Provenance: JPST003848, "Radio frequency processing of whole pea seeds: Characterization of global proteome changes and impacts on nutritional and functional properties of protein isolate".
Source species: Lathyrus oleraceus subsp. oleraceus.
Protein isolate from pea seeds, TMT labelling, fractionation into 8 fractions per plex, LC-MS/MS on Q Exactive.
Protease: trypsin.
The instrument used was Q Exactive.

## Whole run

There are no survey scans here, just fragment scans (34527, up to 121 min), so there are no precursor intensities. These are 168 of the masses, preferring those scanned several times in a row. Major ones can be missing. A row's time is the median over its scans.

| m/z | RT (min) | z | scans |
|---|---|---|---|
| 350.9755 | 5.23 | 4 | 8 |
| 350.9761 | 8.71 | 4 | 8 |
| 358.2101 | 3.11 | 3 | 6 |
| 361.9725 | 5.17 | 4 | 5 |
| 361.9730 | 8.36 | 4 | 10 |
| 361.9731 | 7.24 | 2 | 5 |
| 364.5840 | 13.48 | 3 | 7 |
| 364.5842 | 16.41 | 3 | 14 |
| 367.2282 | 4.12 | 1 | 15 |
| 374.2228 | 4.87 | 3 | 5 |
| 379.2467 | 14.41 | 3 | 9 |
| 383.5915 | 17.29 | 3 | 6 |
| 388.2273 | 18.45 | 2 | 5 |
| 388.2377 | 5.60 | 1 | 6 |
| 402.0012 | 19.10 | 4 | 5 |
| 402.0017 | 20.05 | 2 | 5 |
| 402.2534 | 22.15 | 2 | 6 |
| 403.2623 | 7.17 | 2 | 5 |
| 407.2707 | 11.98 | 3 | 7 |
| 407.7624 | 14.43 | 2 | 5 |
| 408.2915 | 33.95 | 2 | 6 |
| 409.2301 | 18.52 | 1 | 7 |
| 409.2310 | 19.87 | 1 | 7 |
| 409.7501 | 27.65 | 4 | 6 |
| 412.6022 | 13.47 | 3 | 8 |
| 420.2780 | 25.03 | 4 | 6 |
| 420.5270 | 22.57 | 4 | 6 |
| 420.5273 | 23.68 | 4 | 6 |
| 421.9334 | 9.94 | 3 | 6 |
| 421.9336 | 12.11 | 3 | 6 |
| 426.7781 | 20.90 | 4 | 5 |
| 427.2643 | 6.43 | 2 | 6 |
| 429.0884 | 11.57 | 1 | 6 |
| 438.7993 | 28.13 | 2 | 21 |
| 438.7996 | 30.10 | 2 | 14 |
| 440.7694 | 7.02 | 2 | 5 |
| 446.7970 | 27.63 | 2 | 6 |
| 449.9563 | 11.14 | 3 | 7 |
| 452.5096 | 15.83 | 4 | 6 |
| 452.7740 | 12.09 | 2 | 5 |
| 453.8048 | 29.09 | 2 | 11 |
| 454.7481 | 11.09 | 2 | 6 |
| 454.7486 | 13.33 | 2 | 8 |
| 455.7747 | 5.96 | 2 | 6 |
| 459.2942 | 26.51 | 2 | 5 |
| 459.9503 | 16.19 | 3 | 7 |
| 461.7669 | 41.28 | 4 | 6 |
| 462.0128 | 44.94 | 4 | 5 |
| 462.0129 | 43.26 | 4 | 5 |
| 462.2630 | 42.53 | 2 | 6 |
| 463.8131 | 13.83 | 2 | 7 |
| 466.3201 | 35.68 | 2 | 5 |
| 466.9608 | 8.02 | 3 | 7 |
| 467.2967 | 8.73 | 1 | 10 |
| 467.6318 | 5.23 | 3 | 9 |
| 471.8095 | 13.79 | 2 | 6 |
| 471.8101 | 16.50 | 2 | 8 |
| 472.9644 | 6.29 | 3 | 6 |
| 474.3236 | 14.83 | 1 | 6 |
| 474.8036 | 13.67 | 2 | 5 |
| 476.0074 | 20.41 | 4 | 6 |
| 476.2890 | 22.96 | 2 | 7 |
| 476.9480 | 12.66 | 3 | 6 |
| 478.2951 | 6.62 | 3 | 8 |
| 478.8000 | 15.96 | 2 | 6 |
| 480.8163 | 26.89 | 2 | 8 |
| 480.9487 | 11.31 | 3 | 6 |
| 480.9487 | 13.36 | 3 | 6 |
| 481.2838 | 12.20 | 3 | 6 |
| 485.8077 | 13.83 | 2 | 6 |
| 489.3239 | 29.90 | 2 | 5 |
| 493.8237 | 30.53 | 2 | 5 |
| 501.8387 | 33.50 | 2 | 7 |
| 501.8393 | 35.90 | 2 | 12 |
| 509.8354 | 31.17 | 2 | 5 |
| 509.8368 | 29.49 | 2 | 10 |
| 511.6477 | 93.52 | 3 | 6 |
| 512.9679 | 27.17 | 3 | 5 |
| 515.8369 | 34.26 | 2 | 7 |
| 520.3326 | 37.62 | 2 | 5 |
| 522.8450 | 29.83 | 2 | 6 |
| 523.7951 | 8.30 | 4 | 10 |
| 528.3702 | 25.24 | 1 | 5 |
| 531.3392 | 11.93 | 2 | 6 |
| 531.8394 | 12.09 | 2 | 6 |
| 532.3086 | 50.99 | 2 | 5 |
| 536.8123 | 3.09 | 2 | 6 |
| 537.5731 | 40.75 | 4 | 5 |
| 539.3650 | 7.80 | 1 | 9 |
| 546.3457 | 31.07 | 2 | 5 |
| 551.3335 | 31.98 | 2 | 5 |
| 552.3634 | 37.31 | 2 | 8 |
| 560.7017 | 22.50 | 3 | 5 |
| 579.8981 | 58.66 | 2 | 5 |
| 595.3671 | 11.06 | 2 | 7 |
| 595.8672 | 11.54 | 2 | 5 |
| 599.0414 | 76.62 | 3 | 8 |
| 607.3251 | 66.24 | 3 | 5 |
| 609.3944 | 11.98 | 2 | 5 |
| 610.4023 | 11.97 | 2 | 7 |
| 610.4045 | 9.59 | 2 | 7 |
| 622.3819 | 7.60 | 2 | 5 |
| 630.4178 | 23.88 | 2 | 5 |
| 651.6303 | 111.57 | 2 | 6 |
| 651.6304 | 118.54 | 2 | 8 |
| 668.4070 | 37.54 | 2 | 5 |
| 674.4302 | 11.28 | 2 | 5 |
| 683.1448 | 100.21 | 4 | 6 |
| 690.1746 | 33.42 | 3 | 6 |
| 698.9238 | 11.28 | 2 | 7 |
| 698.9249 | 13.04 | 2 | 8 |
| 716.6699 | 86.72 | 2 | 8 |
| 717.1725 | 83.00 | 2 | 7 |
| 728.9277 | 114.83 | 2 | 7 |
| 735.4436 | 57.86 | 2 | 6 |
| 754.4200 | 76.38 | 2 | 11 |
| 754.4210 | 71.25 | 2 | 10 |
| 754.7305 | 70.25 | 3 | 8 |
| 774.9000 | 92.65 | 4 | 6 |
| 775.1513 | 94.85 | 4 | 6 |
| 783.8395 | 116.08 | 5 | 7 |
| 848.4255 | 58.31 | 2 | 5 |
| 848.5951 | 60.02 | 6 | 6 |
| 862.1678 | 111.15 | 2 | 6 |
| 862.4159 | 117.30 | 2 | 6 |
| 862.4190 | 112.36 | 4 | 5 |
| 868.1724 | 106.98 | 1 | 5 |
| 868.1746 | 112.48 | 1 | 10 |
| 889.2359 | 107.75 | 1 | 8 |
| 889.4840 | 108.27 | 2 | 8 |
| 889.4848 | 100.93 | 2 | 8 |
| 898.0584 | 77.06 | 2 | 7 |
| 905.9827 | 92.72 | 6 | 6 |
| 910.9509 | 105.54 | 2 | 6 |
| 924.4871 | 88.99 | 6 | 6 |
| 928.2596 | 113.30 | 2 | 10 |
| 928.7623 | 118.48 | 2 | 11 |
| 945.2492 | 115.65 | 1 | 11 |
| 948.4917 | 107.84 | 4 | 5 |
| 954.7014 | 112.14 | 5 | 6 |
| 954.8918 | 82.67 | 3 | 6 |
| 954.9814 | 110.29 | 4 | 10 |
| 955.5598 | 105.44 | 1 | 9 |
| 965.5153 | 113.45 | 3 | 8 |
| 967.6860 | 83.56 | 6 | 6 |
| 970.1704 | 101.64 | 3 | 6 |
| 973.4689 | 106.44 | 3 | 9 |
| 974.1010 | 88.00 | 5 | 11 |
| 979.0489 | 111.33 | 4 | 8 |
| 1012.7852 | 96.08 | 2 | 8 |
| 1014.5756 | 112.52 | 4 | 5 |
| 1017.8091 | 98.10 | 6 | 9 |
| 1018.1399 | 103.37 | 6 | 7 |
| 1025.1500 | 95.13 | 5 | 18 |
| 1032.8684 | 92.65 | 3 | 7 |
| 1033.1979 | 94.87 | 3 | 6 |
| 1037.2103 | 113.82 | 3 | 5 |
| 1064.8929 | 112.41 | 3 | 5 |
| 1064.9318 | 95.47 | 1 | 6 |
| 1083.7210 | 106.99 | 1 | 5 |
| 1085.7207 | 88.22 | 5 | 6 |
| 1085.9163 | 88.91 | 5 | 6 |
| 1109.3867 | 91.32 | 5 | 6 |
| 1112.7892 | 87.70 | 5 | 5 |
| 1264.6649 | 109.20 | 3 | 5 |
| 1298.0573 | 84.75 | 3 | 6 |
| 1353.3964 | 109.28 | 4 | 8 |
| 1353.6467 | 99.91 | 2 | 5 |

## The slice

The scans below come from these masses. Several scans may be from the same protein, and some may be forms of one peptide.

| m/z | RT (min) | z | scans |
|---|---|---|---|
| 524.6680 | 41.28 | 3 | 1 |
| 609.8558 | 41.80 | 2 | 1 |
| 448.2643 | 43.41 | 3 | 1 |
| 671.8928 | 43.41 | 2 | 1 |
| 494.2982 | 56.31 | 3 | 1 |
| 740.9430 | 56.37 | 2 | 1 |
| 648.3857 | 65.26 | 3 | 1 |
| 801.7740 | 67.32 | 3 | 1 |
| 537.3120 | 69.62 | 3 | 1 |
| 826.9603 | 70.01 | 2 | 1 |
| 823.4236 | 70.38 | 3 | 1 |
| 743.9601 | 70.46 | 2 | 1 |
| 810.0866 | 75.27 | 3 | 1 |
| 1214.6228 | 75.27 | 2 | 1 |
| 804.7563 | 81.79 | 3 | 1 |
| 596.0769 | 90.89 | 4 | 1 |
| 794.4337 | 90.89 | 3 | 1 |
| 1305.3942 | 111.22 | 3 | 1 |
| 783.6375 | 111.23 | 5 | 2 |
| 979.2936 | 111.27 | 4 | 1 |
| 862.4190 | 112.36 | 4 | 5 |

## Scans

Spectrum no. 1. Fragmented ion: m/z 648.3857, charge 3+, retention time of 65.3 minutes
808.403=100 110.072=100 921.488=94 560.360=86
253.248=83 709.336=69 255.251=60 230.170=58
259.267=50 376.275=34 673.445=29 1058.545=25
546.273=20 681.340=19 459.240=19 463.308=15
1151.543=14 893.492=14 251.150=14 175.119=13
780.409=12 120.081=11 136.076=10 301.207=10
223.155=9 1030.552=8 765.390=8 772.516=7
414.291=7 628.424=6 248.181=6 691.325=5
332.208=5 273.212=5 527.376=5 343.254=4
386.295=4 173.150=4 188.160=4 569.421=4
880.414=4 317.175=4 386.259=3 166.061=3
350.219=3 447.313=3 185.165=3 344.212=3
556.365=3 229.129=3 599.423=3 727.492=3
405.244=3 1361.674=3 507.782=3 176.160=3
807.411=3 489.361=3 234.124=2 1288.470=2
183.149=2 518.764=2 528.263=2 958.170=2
Ranking:
#1 (+229.16)-NDSYVLHLVLPSK(+229.16) (prob. 99%)
Source protein: 26S proteasome regulatory subunit 8 A (KIW84_072483, A0A9D4ZXA7)
Fragment annotation: 110.072: immonium H; 136.076: immonium Y; 223.155: y2-H2O++; 230.170: tag ion; 251.150: int LH; 344.212: b1; 350.219: int VLH; 376.275: y1; 459.240: b2; 463.308: y2; 528.263: b3-H2O; 546.273: b3; 560.360: y3; 673.445: y4; 681.340: a4; 691.325: b4-H2O; 709.336: b4; 772.516: y5; 780.409: a5; 808.403: b5; 893.492: a6; 921.488: b6; 1030.552: a7; 1058.545: b7

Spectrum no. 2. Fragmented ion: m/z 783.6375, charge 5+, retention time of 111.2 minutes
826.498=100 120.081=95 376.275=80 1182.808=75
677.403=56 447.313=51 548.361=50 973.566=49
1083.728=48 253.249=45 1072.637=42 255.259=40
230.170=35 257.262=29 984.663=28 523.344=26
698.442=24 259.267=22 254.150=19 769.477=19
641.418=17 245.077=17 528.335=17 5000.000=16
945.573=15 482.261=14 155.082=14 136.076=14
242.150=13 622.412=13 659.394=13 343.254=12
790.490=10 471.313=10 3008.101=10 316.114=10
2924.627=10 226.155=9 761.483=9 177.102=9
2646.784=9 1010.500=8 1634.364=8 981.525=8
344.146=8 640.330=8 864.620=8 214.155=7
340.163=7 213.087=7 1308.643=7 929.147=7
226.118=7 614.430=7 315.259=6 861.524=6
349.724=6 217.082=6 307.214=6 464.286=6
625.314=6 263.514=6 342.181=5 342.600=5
Ranking:
#1 (+229.16)-IQGIGAGFVPGVLDTGLIDEVIQISSDEAIETAK(+229.16) (prob. 99%)
Source protein: Cysteine synthase (KIW84_046431, A0A9D5AYL8)
Fragment annotation: 120.081: immonium F; 155.082: int PG; 214.155: int IQ-CO; 217.082: int DT; 230.170: tag ion; 242.150: int IQ; 245.077: int DE; 254.150: int VPG; 315.259: a1; 316.114: int DEA; 343.254: b1; 344.146: int DEV; 376.275: y1; 447.313: y2; 471.313: b2; 482.261: int PGVLD; 528.335: b3; 548.361: y3; 640.330: y10++; 641.418: b4; 659.394: y4-H2O; 677.403: y4; 698.442: b5; 769.477: b6; 790.490: y5; 826.498: b7; 861.524: y6; 945.573: a8; 973.566: b8; 1072.637: b9

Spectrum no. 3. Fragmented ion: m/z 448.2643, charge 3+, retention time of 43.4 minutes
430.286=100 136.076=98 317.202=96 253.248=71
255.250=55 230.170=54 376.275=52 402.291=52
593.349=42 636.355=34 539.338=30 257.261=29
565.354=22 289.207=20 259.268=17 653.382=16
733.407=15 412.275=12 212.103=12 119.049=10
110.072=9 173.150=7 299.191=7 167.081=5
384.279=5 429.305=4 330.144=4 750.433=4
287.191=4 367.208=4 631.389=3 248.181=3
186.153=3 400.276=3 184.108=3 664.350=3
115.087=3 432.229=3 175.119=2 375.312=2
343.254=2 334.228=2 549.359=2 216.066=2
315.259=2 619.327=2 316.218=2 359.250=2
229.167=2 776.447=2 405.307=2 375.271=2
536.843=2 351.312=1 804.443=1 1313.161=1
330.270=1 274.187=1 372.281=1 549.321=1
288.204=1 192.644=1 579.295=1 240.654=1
Ranking:
#1 (+229.16)-SIYPNYK(+229.16) (prob. 99%)
Source protein: NAD-dependent epimerase/dehydratase domain-containing protein (KIW84_076980, A0A9D4VZ76)
Fragment annotation: 136.076: immonium Y; 184.108: int PN-CO; 212.103: int PN; 230.170: tag ion; 289.207: a1; 317.202: b1; 359.250: y1-NH3; 367.208: y4-NH3++; 376.275: y1; 402.291: a2; 412.275: b2-H2O; 430.286: b2; 539.338: y2; 565.354: a3; 593.349: b3; 636.355: y3-NH3; 653.382: y3; 733.407: y4-NH3; 750.433: y4; 776.447: a5; 804.443: b5

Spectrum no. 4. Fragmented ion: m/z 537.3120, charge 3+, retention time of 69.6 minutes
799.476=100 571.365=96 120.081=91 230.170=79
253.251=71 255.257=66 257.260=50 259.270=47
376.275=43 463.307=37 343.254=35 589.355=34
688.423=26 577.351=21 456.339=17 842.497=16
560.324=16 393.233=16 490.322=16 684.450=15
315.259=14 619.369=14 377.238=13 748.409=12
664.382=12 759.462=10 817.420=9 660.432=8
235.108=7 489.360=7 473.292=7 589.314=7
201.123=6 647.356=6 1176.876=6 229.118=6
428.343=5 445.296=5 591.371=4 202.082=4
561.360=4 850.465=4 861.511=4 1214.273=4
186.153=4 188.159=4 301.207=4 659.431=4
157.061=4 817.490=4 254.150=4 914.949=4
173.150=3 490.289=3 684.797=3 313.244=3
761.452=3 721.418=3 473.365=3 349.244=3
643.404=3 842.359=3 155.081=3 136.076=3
Ranking:
#1 (+229.16)-LIDLDFSNSK(+229.16) (prob. 99%)
Source protein: Leucine-rich repeat-containing N-terminal plant-type domain-containing protein (KIW84_072468, A0A9D4VMD1)
Fragment annotation: 120.081: immonium F; 201.123: int ID-CO; 202.082: int SN; 229.118: int ID; 230.170: tag ion; 235.108: int FS; 315.259: a1; 343.254: b1; 376.275: y1; 428.343: a2; 445.296: y2-H2O; 456.339: b2; 463.307: y2; 560.324: y3-NH3; 571.365: b3; 577.351: y3; 647.356: y4-NH3; 664.382: y4; 684.450: b4; 799.476: b5

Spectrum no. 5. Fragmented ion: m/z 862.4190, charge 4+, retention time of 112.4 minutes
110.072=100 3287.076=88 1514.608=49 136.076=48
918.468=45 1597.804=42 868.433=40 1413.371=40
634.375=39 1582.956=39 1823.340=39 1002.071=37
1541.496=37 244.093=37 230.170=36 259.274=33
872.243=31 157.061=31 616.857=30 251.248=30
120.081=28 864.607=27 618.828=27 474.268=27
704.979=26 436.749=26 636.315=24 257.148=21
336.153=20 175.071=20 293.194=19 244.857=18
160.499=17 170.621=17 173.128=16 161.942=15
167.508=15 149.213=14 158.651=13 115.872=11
Ranking: not identified

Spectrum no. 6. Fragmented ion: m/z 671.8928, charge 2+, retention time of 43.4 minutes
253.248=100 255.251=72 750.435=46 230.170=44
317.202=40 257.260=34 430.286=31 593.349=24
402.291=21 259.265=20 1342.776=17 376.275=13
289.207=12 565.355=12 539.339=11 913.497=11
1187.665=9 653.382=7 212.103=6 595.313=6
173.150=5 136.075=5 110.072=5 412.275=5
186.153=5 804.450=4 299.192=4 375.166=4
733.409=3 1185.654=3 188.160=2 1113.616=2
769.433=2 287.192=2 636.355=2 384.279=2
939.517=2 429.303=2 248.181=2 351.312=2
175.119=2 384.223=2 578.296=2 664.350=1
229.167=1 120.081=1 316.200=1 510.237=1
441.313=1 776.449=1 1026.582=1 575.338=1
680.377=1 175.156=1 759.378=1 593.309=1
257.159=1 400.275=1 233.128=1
Same neutral mass as scan 3, at another charge and at about the same time. The peaks in common include scan 3's b1, b2, b3, b5, y1, y2, y3 and y4.
Ranking:
#1 (+229.16)-SIYPNYK(+229.16) (prob. 99%)
Source protein: NAD-dependent epimerase/dehydratase domain-containing protein (KIW84_076980, A0A9D4VZ76)
Fragment annotation: 136.075: immonium Y; 230.170: tag ion; 289.207: a1; 317.202: b1; 375.166: int YPN; 376.275: y1; 402.291: a2; 412.275: b2-H2O; 430.286: b2; 539.339: y2; 565.355: a3; 575.338: b3-H2O; 593.349: b3; 636.355: y3-NH3; 653.382: y3; 733.409: y4-NH3; 750.435: y4; 776.449: a5; 804.450: b5; 913.497: y5; 1026.582: y6; 1342.776: p

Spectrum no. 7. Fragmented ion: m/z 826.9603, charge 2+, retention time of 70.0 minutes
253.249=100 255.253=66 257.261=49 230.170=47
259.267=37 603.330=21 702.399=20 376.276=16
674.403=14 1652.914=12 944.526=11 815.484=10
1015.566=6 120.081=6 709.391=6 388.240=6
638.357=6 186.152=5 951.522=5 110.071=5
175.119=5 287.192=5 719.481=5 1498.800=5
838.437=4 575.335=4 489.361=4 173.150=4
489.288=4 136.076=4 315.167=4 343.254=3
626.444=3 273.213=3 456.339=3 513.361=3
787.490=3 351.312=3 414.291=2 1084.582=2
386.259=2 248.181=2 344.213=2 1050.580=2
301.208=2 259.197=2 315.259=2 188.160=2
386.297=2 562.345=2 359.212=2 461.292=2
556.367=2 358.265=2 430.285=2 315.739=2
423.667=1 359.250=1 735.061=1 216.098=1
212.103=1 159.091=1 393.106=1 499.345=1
Ranking:
#1 [+229.1629]-GTTNVLEAC[+45.9877]LK[+229.1629] (prob. 90%)
Source protein: NAD-dependent epimerase/dehydratase domain-containing protein (KIW84_076980, A0A9D4VZ76)
Fragment annotation: 230.170: tag ion; 259.197: a1; 287.192: b1; 315.167: int TNV; 358.265: y1-H2O; 359.250: y1-NH3; 376.276: y1; 388.240: b2; 461.292: a3; 489.288: b3; 489.361: y2; 575.335: a4; 603.330: b4; 638.357: y3; 674.403: a5; 702.399: b5; 709.391: y4; 787.490: a6; 815.484: b6; 838.437: y5; 944.526: b7; 951.522: y6; 1015.566: b8; 1652.914: p

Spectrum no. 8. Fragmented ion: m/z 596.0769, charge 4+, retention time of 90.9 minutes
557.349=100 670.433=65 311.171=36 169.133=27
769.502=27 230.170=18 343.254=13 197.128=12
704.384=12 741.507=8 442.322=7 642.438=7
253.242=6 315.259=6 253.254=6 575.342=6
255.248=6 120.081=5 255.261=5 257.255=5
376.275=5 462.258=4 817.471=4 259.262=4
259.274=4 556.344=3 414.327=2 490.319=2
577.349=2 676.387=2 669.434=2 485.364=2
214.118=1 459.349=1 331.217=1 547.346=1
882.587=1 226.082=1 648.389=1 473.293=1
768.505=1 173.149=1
Ranking:
#1 (+229.16)-TMLELLNQLDGFEASNK(+229.16) (prob. 90%)
Source protein: 26S proteasome regulatory subunit 8 A (KIW84_072483, A0A9D4ZXA7)
Fragment annotation: 120.081: immonium F; 230.170: tag ion; 331.217: b1; 376.275: y1; 462.258: b2; 473.293: y2-NH3; 490.319: y2; 547.346: a3; 575.342: b3; 577.349: y3; 648.389: y4; 676.387: a4; 704.384: b4; 817.471: b5

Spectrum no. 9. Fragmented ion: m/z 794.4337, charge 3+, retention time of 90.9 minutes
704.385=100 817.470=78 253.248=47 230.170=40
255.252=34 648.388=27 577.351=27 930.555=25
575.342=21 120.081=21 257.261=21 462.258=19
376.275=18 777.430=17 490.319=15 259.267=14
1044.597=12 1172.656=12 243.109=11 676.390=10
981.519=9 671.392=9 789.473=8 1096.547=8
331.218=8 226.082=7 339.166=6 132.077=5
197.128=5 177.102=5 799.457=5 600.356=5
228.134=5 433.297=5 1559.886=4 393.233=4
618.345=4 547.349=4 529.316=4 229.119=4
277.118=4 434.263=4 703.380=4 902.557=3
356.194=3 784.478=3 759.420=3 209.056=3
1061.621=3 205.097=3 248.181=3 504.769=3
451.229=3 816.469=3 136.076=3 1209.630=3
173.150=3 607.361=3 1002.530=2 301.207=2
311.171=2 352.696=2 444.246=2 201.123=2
The same neutral mass as scan 8, at another charge and at about the same time. Recurring here: that scan's b2, b3, b4, b5, y1, y2, y3 and y4.
Ranking:
#1 (+229.16)-TMLELLNQLDGFEASNK(+229.16) (prob. 99%)
Source protein: 26S proteasome regulatory subunit 8 A (KIW84_072483, A0A9D4ZXA7)
Fragment annotation: 120.081: immonium F; 177.102: int GF-CO; 201.123: int LD-CO; 205.097: int GF; 228.134: int LN; 229.119: int LD; 230.170: tag ion; 243.109: int NQ; 277.118: int FE; 331.218: b1; 356.194: int LNQ; 376.275: y1; 434.263: a2; 444.246: b2-H2O; 462.258: b2; 490.319: y2; 547.349: a3; 575.342: b3; 577.351: y3; 648.388: y4; 676.390: a4; 704.385: b4; 759.420: y5-H2O; 777.430: y5; 789.473: a5; 799.457: b5-H2O; 817.470: b5; 902.557: a6; 930.555: b6; 981.519: y7; 1044.597: b7; 1096.547: y8; 1172.656: b8; 1209.630: y9

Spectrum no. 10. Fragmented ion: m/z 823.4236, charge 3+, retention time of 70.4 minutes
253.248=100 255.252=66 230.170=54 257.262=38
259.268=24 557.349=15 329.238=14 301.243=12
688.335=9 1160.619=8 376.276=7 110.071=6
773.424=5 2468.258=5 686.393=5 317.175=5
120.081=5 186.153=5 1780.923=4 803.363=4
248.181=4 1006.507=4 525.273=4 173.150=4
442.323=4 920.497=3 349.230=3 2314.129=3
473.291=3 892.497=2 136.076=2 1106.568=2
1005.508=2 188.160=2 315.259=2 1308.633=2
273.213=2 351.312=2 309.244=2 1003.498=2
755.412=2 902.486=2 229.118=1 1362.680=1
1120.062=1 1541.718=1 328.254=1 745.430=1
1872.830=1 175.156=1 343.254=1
Ranking:
#1 [+229.1629]-VIDESFWSDK[+229.1629]DYC[+45.9877]K[+229.1629] (prob. 90%)
Source protein: NAD-dependent epimerase/dehydratase domain-containing protein (KIW84_076980, A0A9D4VZ76)
Fragment annotation: 120.081: immonium F; 136.076: immonium Y; 230.170: tag ion; 301.243: a1; 329.238: b1; 376.276: y1; 442.323: b2; 525.273: y2; 557.349: b3; 686.393: b4; 688.335: y3; 745.430: a5; 755.412: b5-H2O; 773.424: b5; 803.363: y4; 892.497: a6; 902.486: b6-H2O; 920.497: b6; 1106.568: b7; 1160.619: y5; 1308.633: b9; 1362.680: y7; 1780.923: b11; 2468.258: p

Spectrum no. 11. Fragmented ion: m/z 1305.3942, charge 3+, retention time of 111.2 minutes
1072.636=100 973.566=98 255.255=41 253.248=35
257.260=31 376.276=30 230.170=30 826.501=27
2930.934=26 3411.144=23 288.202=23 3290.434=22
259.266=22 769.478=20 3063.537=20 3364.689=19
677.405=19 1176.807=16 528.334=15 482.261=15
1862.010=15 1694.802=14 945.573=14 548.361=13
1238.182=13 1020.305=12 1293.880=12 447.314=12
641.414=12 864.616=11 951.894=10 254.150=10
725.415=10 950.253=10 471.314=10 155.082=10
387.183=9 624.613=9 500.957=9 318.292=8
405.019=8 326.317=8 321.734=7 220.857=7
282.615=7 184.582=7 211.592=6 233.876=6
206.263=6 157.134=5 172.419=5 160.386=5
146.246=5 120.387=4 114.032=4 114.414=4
Same neutral mass as scan 2, in a different charge state and at about the same time. Shared peaks include that scan's b6, b7, b8, b9, y1, y2, y3 and y4.
Ranking:
#1 (+229.16)-IQGIGAGFVPGVLDTGLIDEVIQISSDEAIETAK(+229.16) (prob. 90%)
Source protein: Cysteine synthase (KIW84_046431, A0A9D5AYL8)
Fragment annotation: 230.170: tag ion; 254.150: int VPG; 376.276: y1; 447.314: y2; 471.314: b2; 482.261: int PGVLD; 528.334: b3; 548.361: y3; 641.414: b4; 677.405: y4; 769.478: b6; 826.501: b7; 945.573: a8; 973.566: b8; 1072.636: b9; 1862.010: y15

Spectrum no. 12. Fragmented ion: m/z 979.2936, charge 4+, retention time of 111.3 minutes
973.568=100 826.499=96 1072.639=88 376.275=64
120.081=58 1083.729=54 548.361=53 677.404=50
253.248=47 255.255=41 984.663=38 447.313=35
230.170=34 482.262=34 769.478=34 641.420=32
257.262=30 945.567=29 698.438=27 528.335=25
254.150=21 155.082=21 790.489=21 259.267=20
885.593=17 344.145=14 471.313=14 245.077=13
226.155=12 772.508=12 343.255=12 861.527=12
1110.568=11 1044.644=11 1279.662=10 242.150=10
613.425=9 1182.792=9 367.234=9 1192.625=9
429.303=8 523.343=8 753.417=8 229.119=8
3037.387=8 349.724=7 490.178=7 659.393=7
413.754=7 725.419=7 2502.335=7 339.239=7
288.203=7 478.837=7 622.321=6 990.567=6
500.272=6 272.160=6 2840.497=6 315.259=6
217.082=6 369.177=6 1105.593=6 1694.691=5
The same neutral mass as scan 2, at another charge and at about the same time. The peaks in common include scan 2's b8, b9, y1, y2, y3, y4, y5 and y6.
Ranking:
#1 (+229.16)-IQGIGAGFVPGVLDTGLIDEVIQISSDEAIETAK(+229.16) (prob. 99%)
Source protein: Cysteine synthase (KIW84_046431, A0A9D5AYL8)
Fragment annotation: 120.081: immonium F; 155.082: int PG; 217.082: int DT; 229.119: int LD; 230.170: tag ion; 242.150: int IQ; 245.077: int DE; 254.150: int VPG; 272.160: int TGL; 315.259: a1; 343.255: b1; 344.145: int DEV; 367.234: int PGVL; 376.275: y1; 429.303: y2-H2O; 447.313: y2; 471.313: b2; 482.262: int PGVLD; 528.335: b3; 548.361: y3; 613.425: a4; 641.420: b4; 659.393: y4-H2O; 677.404: y4; 698.438: b5; 769.478: b6; 790.489: y5; 826.499: b7; 861.527: y6; 945.567: a8; 973.568: b8; 990.567: y7; 1044.644: a9; 1072.639: b9; 1105.593: y8; 1192.625: y9; 1279.662: y10

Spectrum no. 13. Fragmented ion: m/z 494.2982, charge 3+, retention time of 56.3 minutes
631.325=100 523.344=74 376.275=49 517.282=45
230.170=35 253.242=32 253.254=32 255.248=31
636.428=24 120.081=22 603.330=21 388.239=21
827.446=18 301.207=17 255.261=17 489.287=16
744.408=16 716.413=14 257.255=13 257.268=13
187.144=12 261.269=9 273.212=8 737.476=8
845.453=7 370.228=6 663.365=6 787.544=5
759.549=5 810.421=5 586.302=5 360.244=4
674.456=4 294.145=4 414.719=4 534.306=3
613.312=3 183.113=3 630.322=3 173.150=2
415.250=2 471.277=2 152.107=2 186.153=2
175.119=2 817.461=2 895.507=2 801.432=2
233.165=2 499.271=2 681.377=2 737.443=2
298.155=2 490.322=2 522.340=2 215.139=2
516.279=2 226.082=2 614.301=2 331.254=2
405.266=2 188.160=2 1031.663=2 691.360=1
Ranking:
#1 (+229.16)-ASENLTLFK(+229.16) (prob. 99%)
Source protein: NAD-dependent epimerase/dehydratase domain-containing protein (KIW84_076980, A0A9D4VZ76)
Fragment annotation: 120.081: immonium F; 187.144: int LT-CO; 215.139: int LT; 230.170: tag ion; 273.212: a1; 301.207: b1; 360.244: a2; 370.228: b2-H2O; 376.275: y1; 388.239: b2; 489.287: a3; 499.271: b3-H2O; 517.282: b3; 523.344: y2; 603.330: a4; 613.312: b4-H2O; 614.301: b4-NH3; 631.325: b4; 636.428: y3; 716.413: a5; 737.476: y4; 744.408: b5; 817.461: a6; 827.446: b6-H2O; 845.453: b6

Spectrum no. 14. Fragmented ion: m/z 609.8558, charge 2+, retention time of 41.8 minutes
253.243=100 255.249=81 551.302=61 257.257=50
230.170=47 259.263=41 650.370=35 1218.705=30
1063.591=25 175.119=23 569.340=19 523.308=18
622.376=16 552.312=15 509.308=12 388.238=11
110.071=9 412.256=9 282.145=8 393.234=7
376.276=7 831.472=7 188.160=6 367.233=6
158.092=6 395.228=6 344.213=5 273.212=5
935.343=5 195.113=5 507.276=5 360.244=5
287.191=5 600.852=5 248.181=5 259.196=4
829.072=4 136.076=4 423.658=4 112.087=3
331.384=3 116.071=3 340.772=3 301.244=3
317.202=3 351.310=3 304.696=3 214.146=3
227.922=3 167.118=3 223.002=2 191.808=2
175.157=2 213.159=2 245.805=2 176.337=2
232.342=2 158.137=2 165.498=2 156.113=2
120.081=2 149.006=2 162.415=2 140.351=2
Ranking:
#1 (+229.16)-GTYVPPSLR (prob. 60%)
Source protein: Eukaryotic translation initiation factor 3 subunit G (KIW84_070070, A0A9D4VF16), if the peptide is right
Fragment annotation: 112.087: immonium R-NH3; 136.076: immonium Y; 158.092: y1-NH3; 175.119: y1; 230.170: tag ion; 259.196: a1; 282.145: int PPS; 287.191: b1; 360.244: a2; 388.238: b2; 395.228: int PPSL; 523.308: a3; 551.302: b3; 552.312: y5-NH3; 569.340: y5; 600.852: p-H2O++; 622.376: a4; 650.370: b4; 831.472: y7; 1218.705: p

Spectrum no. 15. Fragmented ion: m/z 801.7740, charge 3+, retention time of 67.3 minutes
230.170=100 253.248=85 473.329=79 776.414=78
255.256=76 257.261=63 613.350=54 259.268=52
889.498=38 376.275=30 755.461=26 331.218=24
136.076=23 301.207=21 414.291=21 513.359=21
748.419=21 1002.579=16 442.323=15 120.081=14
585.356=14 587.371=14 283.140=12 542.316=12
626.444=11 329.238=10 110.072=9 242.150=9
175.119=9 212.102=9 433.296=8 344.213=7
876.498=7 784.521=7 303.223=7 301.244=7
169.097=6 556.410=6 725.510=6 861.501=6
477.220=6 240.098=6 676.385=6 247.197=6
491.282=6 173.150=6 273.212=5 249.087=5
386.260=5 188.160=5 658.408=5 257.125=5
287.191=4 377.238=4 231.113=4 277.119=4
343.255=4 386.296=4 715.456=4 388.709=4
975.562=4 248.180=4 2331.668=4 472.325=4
Ranking:
#1 (+229.16)-TPNAYILQQFENPANPK(+229.16) (prob. 99%)
Source protein: Cysteine synthase (KIW84_046431, A0A9D5AYL8)
Fragment annotation: 120.081: immonium F; 136.076: immonium Y; 230.170: tag ion; 283.140: int PNA; 303.223: a1; 331.218: b1; 376.275: y1; 473.329: y2; 542.316: b3; 585.356: a4; 587.371: y3; 613.350: b4; 658.408: y4; 748.419: a5; 755.461: y5; 776.414: b5; 861.501: a6; 889.498: b6; 1002.579: b7

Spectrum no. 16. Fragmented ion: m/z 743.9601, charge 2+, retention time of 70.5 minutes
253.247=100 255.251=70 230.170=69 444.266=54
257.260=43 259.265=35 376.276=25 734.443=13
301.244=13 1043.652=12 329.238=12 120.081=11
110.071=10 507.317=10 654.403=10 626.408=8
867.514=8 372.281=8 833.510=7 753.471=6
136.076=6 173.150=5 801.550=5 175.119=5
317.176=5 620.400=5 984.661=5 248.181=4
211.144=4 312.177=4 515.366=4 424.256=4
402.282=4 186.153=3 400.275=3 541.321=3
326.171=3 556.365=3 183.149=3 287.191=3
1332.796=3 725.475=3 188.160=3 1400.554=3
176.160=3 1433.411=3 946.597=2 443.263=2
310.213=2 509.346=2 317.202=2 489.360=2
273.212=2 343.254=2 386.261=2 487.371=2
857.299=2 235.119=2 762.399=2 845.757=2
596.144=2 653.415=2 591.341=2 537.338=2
Ranking:
#1 (+229.16)-VDPLVNLMK(+229.16) (prob. 99%)
Source protein: 26S proteasome regulatory subunit 8 A (KIW84_072483, A0A9D4ZXA7)
Fragment annotation: 230.170: tag ion; 301.244: a1; 310.213: int PLV; 326.171: int DPL; 329.238: b1; 376.276: y1; 424.256: int PLVN; 444.266: b2; 507.317: y2; 537.338: int PLVNL; 541.321: b3; 620.400: y3; 626.408: a4; 654.403: b4; 725.475: a5; 734.443: y4; 753.471: b5; 833.510: y5; 867.514: b6; 946.597: y6; 1043.652: y7

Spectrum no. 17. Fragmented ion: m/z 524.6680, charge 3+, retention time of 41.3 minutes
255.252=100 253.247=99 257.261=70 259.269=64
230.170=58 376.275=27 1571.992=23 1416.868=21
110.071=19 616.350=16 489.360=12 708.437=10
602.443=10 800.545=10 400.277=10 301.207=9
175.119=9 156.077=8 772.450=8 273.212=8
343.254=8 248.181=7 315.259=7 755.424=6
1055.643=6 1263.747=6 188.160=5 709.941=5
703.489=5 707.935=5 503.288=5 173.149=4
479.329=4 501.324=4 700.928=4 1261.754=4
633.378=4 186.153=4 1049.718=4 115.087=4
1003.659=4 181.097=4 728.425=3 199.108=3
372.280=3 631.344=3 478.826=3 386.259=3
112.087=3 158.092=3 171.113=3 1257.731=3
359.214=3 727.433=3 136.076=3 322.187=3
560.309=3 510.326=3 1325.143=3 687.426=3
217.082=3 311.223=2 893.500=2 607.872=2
Ranking:
#1 (+229.16)-AVTDRPTLIK(+229.16) (prob. 99%)
Source protein: transketolase (KIW84_076434, A0A9D4VXU0)
Fragment annotation: 112.087: immonium R-NH3; 230.170: tag ion; 273.212: a1; 301.207: b1; 372.280: a2; 376.275: y1; 400.277: b2; 478.826: y6++; 489.360: y2; 501.324: b3; 602.443: y3; 616.350: b4; 703.489: y4; 755.424: b5-NH3; 772.450: b5; 800.545: y5; 1571.992: p

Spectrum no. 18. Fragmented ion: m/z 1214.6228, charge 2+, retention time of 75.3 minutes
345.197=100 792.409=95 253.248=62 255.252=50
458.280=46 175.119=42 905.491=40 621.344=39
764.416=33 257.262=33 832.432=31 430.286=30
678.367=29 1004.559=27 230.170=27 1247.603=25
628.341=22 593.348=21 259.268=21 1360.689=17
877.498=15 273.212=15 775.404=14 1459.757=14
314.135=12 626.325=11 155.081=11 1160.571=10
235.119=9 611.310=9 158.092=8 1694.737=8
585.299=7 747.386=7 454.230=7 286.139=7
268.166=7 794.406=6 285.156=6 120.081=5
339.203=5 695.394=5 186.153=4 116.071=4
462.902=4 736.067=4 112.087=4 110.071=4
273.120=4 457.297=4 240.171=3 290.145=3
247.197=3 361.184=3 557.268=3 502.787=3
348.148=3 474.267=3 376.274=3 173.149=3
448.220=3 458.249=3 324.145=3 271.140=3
Ranking:
#1 (+229.16)-DLYGNIVLSGGSTM(+15.99)FPGIADR (prob. 99%)
Source protein: Actin-3 (P46258)
Fragment annotation: 112.087: immonium R-NH3; 120.081: immonium F; 155.081: int PG; 158.092: y1-NH3; 175.119: y1; 230.170: tag ion; 268.166: int PGI; 273.120: y2-NH3; 285.156: int GNI; 290.145: y2; 339.203: int PGIA; 345.197: b1; 361.184: y3; 430.286: a2; 448.220: int LYGN; 454.230: int PGIAD; 458.280: b2; 474.267: y4; 593.348: a3; 611.310: y6-NH3; 621.344: b3; 628.341: y6; 678.367: b4; 764.416: a5; 775.404: y7; 792.409: b5; 877.498: a6; 905.491: b6; 1004.559: b7; 1160.571: y12-CH4SO; 1247.603: y13-CH4SO; 1360.689: y14-CH4SO; 1459.757: y15-CH4SO

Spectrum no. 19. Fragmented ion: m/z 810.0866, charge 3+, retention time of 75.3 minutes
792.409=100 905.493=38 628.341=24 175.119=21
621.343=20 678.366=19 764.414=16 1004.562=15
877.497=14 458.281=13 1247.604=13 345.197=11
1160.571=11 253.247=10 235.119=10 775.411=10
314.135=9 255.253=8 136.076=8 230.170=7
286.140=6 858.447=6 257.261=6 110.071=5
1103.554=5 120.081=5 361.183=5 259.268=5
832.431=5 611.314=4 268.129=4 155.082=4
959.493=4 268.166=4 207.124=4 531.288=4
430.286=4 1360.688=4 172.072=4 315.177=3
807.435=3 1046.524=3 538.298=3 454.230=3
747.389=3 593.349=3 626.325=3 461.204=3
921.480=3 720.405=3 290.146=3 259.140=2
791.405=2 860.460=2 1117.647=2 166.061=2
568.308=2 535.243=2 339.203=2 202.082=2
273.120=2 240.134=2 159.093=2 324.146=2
Same neutral mass as scan 18, in a different charge state and at about the same time. The peaks in common include that scan's b5, b6, b7, y1, y2, y3, y6 and y7.
Ranking:
#1 (+229.16)-DLYGNIVLSGGSTM(+15.99)FPGIADR (prob. 99%)
Source protein: Actin-3 (P46258)
Fragment annotation: 120.081: immonium F; 136.076: immonium Y; 155.082: int PG; 172.072: int GN; 175.119: y1; 202.082: int SGG; 230.170: tag ion; 268.166: int PGI; 273.120: y2-NH3; 290.146: y2; 339.203: int PGIA; 345.197: b1; 361.183: y3; 430.286: a2; 454.230: int PGIAD; 458.281: b2; 531.288: y5; 593.349: a3; 611.314: y6-NH3; 621.343: b3; 628.341: y6; 678.366: b4; 764.414: a5; 775.411: y7; 792.409: b5; 858.447: y8-CH4SO; 877.497: a6; 905.493: b6; 959.493: y9-CH4SO; 1004.562: b7; 1046.524: y10-CH4SO; 1103.554: y11-CH4SO; 1117.647: b8; 1160.571: y12-CH4SO; 1247.604: y13-CH4SO; 1360.688: y14-CH4SO

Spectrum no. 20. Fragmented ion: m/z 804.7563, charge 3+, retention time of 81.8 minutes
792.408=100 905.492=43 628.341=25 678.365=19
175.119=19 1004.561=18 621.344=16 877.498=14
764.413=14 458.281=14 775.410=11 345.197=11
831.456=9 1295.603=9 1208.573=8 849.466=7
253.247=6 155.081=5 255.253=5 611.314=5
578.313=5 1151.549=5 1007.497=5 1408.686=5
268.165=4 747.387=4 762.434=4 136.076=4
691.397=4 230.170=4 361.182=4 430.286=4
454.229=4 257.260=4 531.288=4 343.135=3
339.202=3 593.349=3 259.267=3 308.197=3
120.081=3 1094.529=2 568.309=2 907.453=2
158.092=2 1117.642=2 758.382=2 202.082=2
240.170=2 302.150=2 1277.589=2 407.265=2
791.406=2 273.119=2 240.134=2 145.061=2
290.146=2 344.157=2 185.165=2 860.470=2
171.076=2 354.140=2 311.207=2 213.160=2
Against scan 18, this peptide measures about 15.98 Da lighter. Shared peaks include scan 18's b5, b6, b7, y1, y2, y3, y6 and y7.
Ranking:
#1 (+229.16)-DLYGNIVLSGGSTMFPGIADR (prob. 99%)
Source protein: Actin-3 (P46258)
Fragment annotation: 120.081: immonium F; 136.076: immonium Y; 145.061: int SG; 155.081: int PG; 158.092: y1-NH3; 175.119: y1; 185.165: int IV-CO; 202.082: int SGG; 213.160: int IV; 230.170: tag ion; 268.165: int PGI; 273.119: y2-NH3; 290.146: y2; 302.150: int FPG; 339.202: int PGIA; 344.157: y3-NH3; 345.197: b1; 361.182: y3; 430.286: a2; 454.229: int PGIAD; 458.281: b2; 531.288: y5; 593.349: a3; 611.314: y6-NH3; 621.344: b3; 628.341: y6; 678.365: b4; 758.382: y7-NH3; 764.413: a5; 775.410: y7; 792.408: b5; 877.498: a6; 905.492: b6; 1004.561: b7; 1007.497: y9; 1094.529: y10; 1117.642: b8; 1151.549: y11; 1208.573: y12; 1277.589: y13-H2O; 1295.603: y13; 1408.686: y14

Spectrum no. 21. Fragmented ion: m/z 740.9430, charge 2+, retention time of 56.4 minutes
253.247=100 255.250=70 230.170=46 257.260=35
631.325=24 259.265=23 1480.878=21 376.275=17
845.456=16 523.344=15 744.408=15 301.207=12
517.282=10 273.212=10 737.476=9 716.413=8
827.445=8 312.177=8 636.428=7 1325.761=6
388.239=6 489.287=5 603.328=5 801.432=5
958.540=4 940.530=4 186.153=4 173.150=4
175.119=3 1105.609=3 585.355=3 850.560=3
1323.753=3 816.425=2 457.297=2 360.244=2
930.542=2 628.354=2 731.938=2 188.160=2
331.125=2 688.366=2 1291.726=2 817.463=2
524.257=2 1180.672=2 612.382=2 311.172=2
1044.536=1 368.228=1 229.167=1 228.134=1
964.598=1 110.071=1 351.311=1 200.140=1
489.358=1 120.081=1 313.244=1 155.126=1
The same neutral mass as scan 13, at another charge and at about the same time. Recurring here: that scan's b3, b4, b5, b6, y1, y2, y3 and y4.
Ranking:
#1 (+229.16)-ASENLTLFK(+229.16) (prob. 99%)
Source protein: NAD-dependent epimerase/dehydratase domain-containing protein (KIW84_076980, A0A9D4VZ76)
Fragment annotation: 120.081: immonium F; 230.170: tag ion; 273.212: a1; 301.207: b1; 331.125: int SEN; 360.244: a2; 376.275: y1; 388.239: b2; 489.287: a3; 517.282: b3; 523.344: y2; 603.328: a4; 631.325: b4; 636.428: y3; 716.413: a5; 731.938: p-H2O++; 737.476: y4; 744.408: b5; 817.463: a6; 827.445: b6-H2O; 845.456: b6; 850.560: y5; 930.542: a7; 940.530: b7-H2O; 958.540: b7; 964.598: y6; 1105.609: b8; 1180.672: y8; 1480.878: p

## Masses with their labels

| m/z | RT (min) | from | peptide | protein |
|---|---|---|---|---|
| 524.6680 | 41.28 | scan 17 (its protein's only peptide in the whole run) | (+229.16)-AVTDRPTLIK(+229.16) | transketolase (A0A9D4VXU0) (rests on one peptide) |
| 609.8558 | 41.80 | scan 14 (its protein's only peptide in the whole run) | (+229.16)-GTYVPPSLR (uncertain) | Eukaryotic translation initiation factor 3 subunit G (A0A9D4VF16), if the peptide is right (rests on one peptide) |
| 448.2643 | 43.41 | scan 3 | (+229.16)-SIYPNYK(+229.16) | NAD-dependent epimerase/dehydratase domain-containing protein (A0A9D4VZ76) |
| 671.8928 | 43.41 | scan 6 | (+229.16)-SIYPNYK(+229.16) | NAD-dependent epimerase/dehydratase domain-containing protein (A0A9D4VZ76) |
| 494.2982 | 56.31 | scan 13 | (+229.16)-ASENLTLFK(+229.16) | NAD-dependent epimerase/dehydratase domain-containing protein (A0A9D4VZ76) |
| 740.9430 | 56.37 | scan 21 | (+229.16)-ASENLTLFK(+229.16) | NAD-dependent epimerase/dehydratase domain-containing protein (A0A9D4VZ76) |
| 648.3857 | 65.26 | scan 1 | (+229.16)-NDSYVLHLVLPSK(+229.16) | 26S proteasome regulatory subunit 8 A (A0A9D4ZXA7) |
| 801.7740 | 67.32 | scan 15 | (+229.16)-TPNAYILQQFENPANPK(+229.16) | Cysteine synthase (A0A9D5AYL8) |
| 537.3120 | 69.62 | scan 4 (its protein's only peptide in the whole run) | (+229.16)-LIDLDFSNSK(+229.16) | Leucine-rich repeat-containing N-terminal plant-type domain-containing protein (A0A9D4VMD1) (rests on one peptide) |
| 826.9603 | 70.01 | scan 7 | [+229.1629]-GTTNVLEAC[+45.9877]LK[+229.1629] | NAD-dependent epimerase/dehydratase domain-containing protein (A0A9D4VZ76) |
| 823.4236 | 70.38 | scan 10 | [+229.1629]-VIDESFWSDK[+229.1629]DYC[+45.9877]K[+229.1629] | NAD-dependent epimerase/dehydratase domain-containing protein (A0A9D4VZ76) |
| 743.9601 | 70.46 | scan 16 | (+229.16)-VDPLVNLMK(+229.16) | 26S proteasome regulatory subunit 8 A (A0A9D4ZXA7) |
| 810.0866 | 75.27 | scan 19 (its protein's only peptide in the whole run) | (+229.16)-DLYGNIVLSGGSTM(+15.99)FPGIADR | Actin-3 (P46258) (rests on one peptide) |
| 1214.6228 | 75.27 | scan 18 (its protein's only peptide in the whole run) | (+229.16)-DLYGNIVLSGGSTM(+15.99)FPGIADR | Actin-3 (P46258) (rests on one peptide) |
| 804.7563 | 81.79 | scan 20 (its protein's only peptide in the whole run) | (+229.16)-DLYGNIVLSGGSTMFPGIADR | Actin-3 (P46258) (rests on one peptide) |
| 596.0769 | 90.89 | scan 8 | (+229.16)-TMLELLNQLDGFEASNK(+229.16) | 26S proteasome regulatory subunit 8 A (A0A9D4ZXA7) |
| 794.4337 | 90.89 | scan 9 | (+229.16)-TMLELLNQLDGFEASNK(+229.16) | 26S proteasome regulatory subunit 8 A (A0A9D4ZXA7) |
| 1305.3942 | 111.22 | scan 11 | (+229.16)-IQGIGAGFVPGVLDTGLIDEVIQISSDEAIETAK(+229.16) | Cysteine synthase (A0A9D5AYL8) |
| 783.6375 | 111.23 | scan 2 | (+229.16)-IQGIGAGFVPGVLDTGLIDEVIQISSDEAIETAK(+229.16) | Cysteine synthase (A0A9D5AYL8) |
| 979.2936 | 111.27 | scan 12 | (+229.16)-IQGIGAGFVPGVLDTGLIDEVIQISSDEAIETAK(+229.16) | Cysteine synthase (A0A9D5AYL8) |
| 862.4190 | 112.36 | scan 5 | no label | - |

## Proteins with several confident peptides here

- Scans 1, 8, 9 and 16: 3 peptides of 26S proteasome regulatory subunit 8 A (KIW84_072483, A0A9D4ZXA7). These scans cover residues 128-149 and 283-299 of its 417 residues.
- Scans 2, 11, 12 and 15: 2 peptides of Cysteine synthase (KIW84_046431, A0A9D5AYL8). These scans cover residues 142-158 and 226-259 of its 325 residues.
- Scans 3, 6, 7, 10, 13 and 21: 4 peptides of NAD-dependent epimerase/dehydratase domain-containing protein (KIW84_076980, A0A9D4VZ76). These scans cover residues 56-64, 109-119, 145-158 and 267-273 of its 324 residues.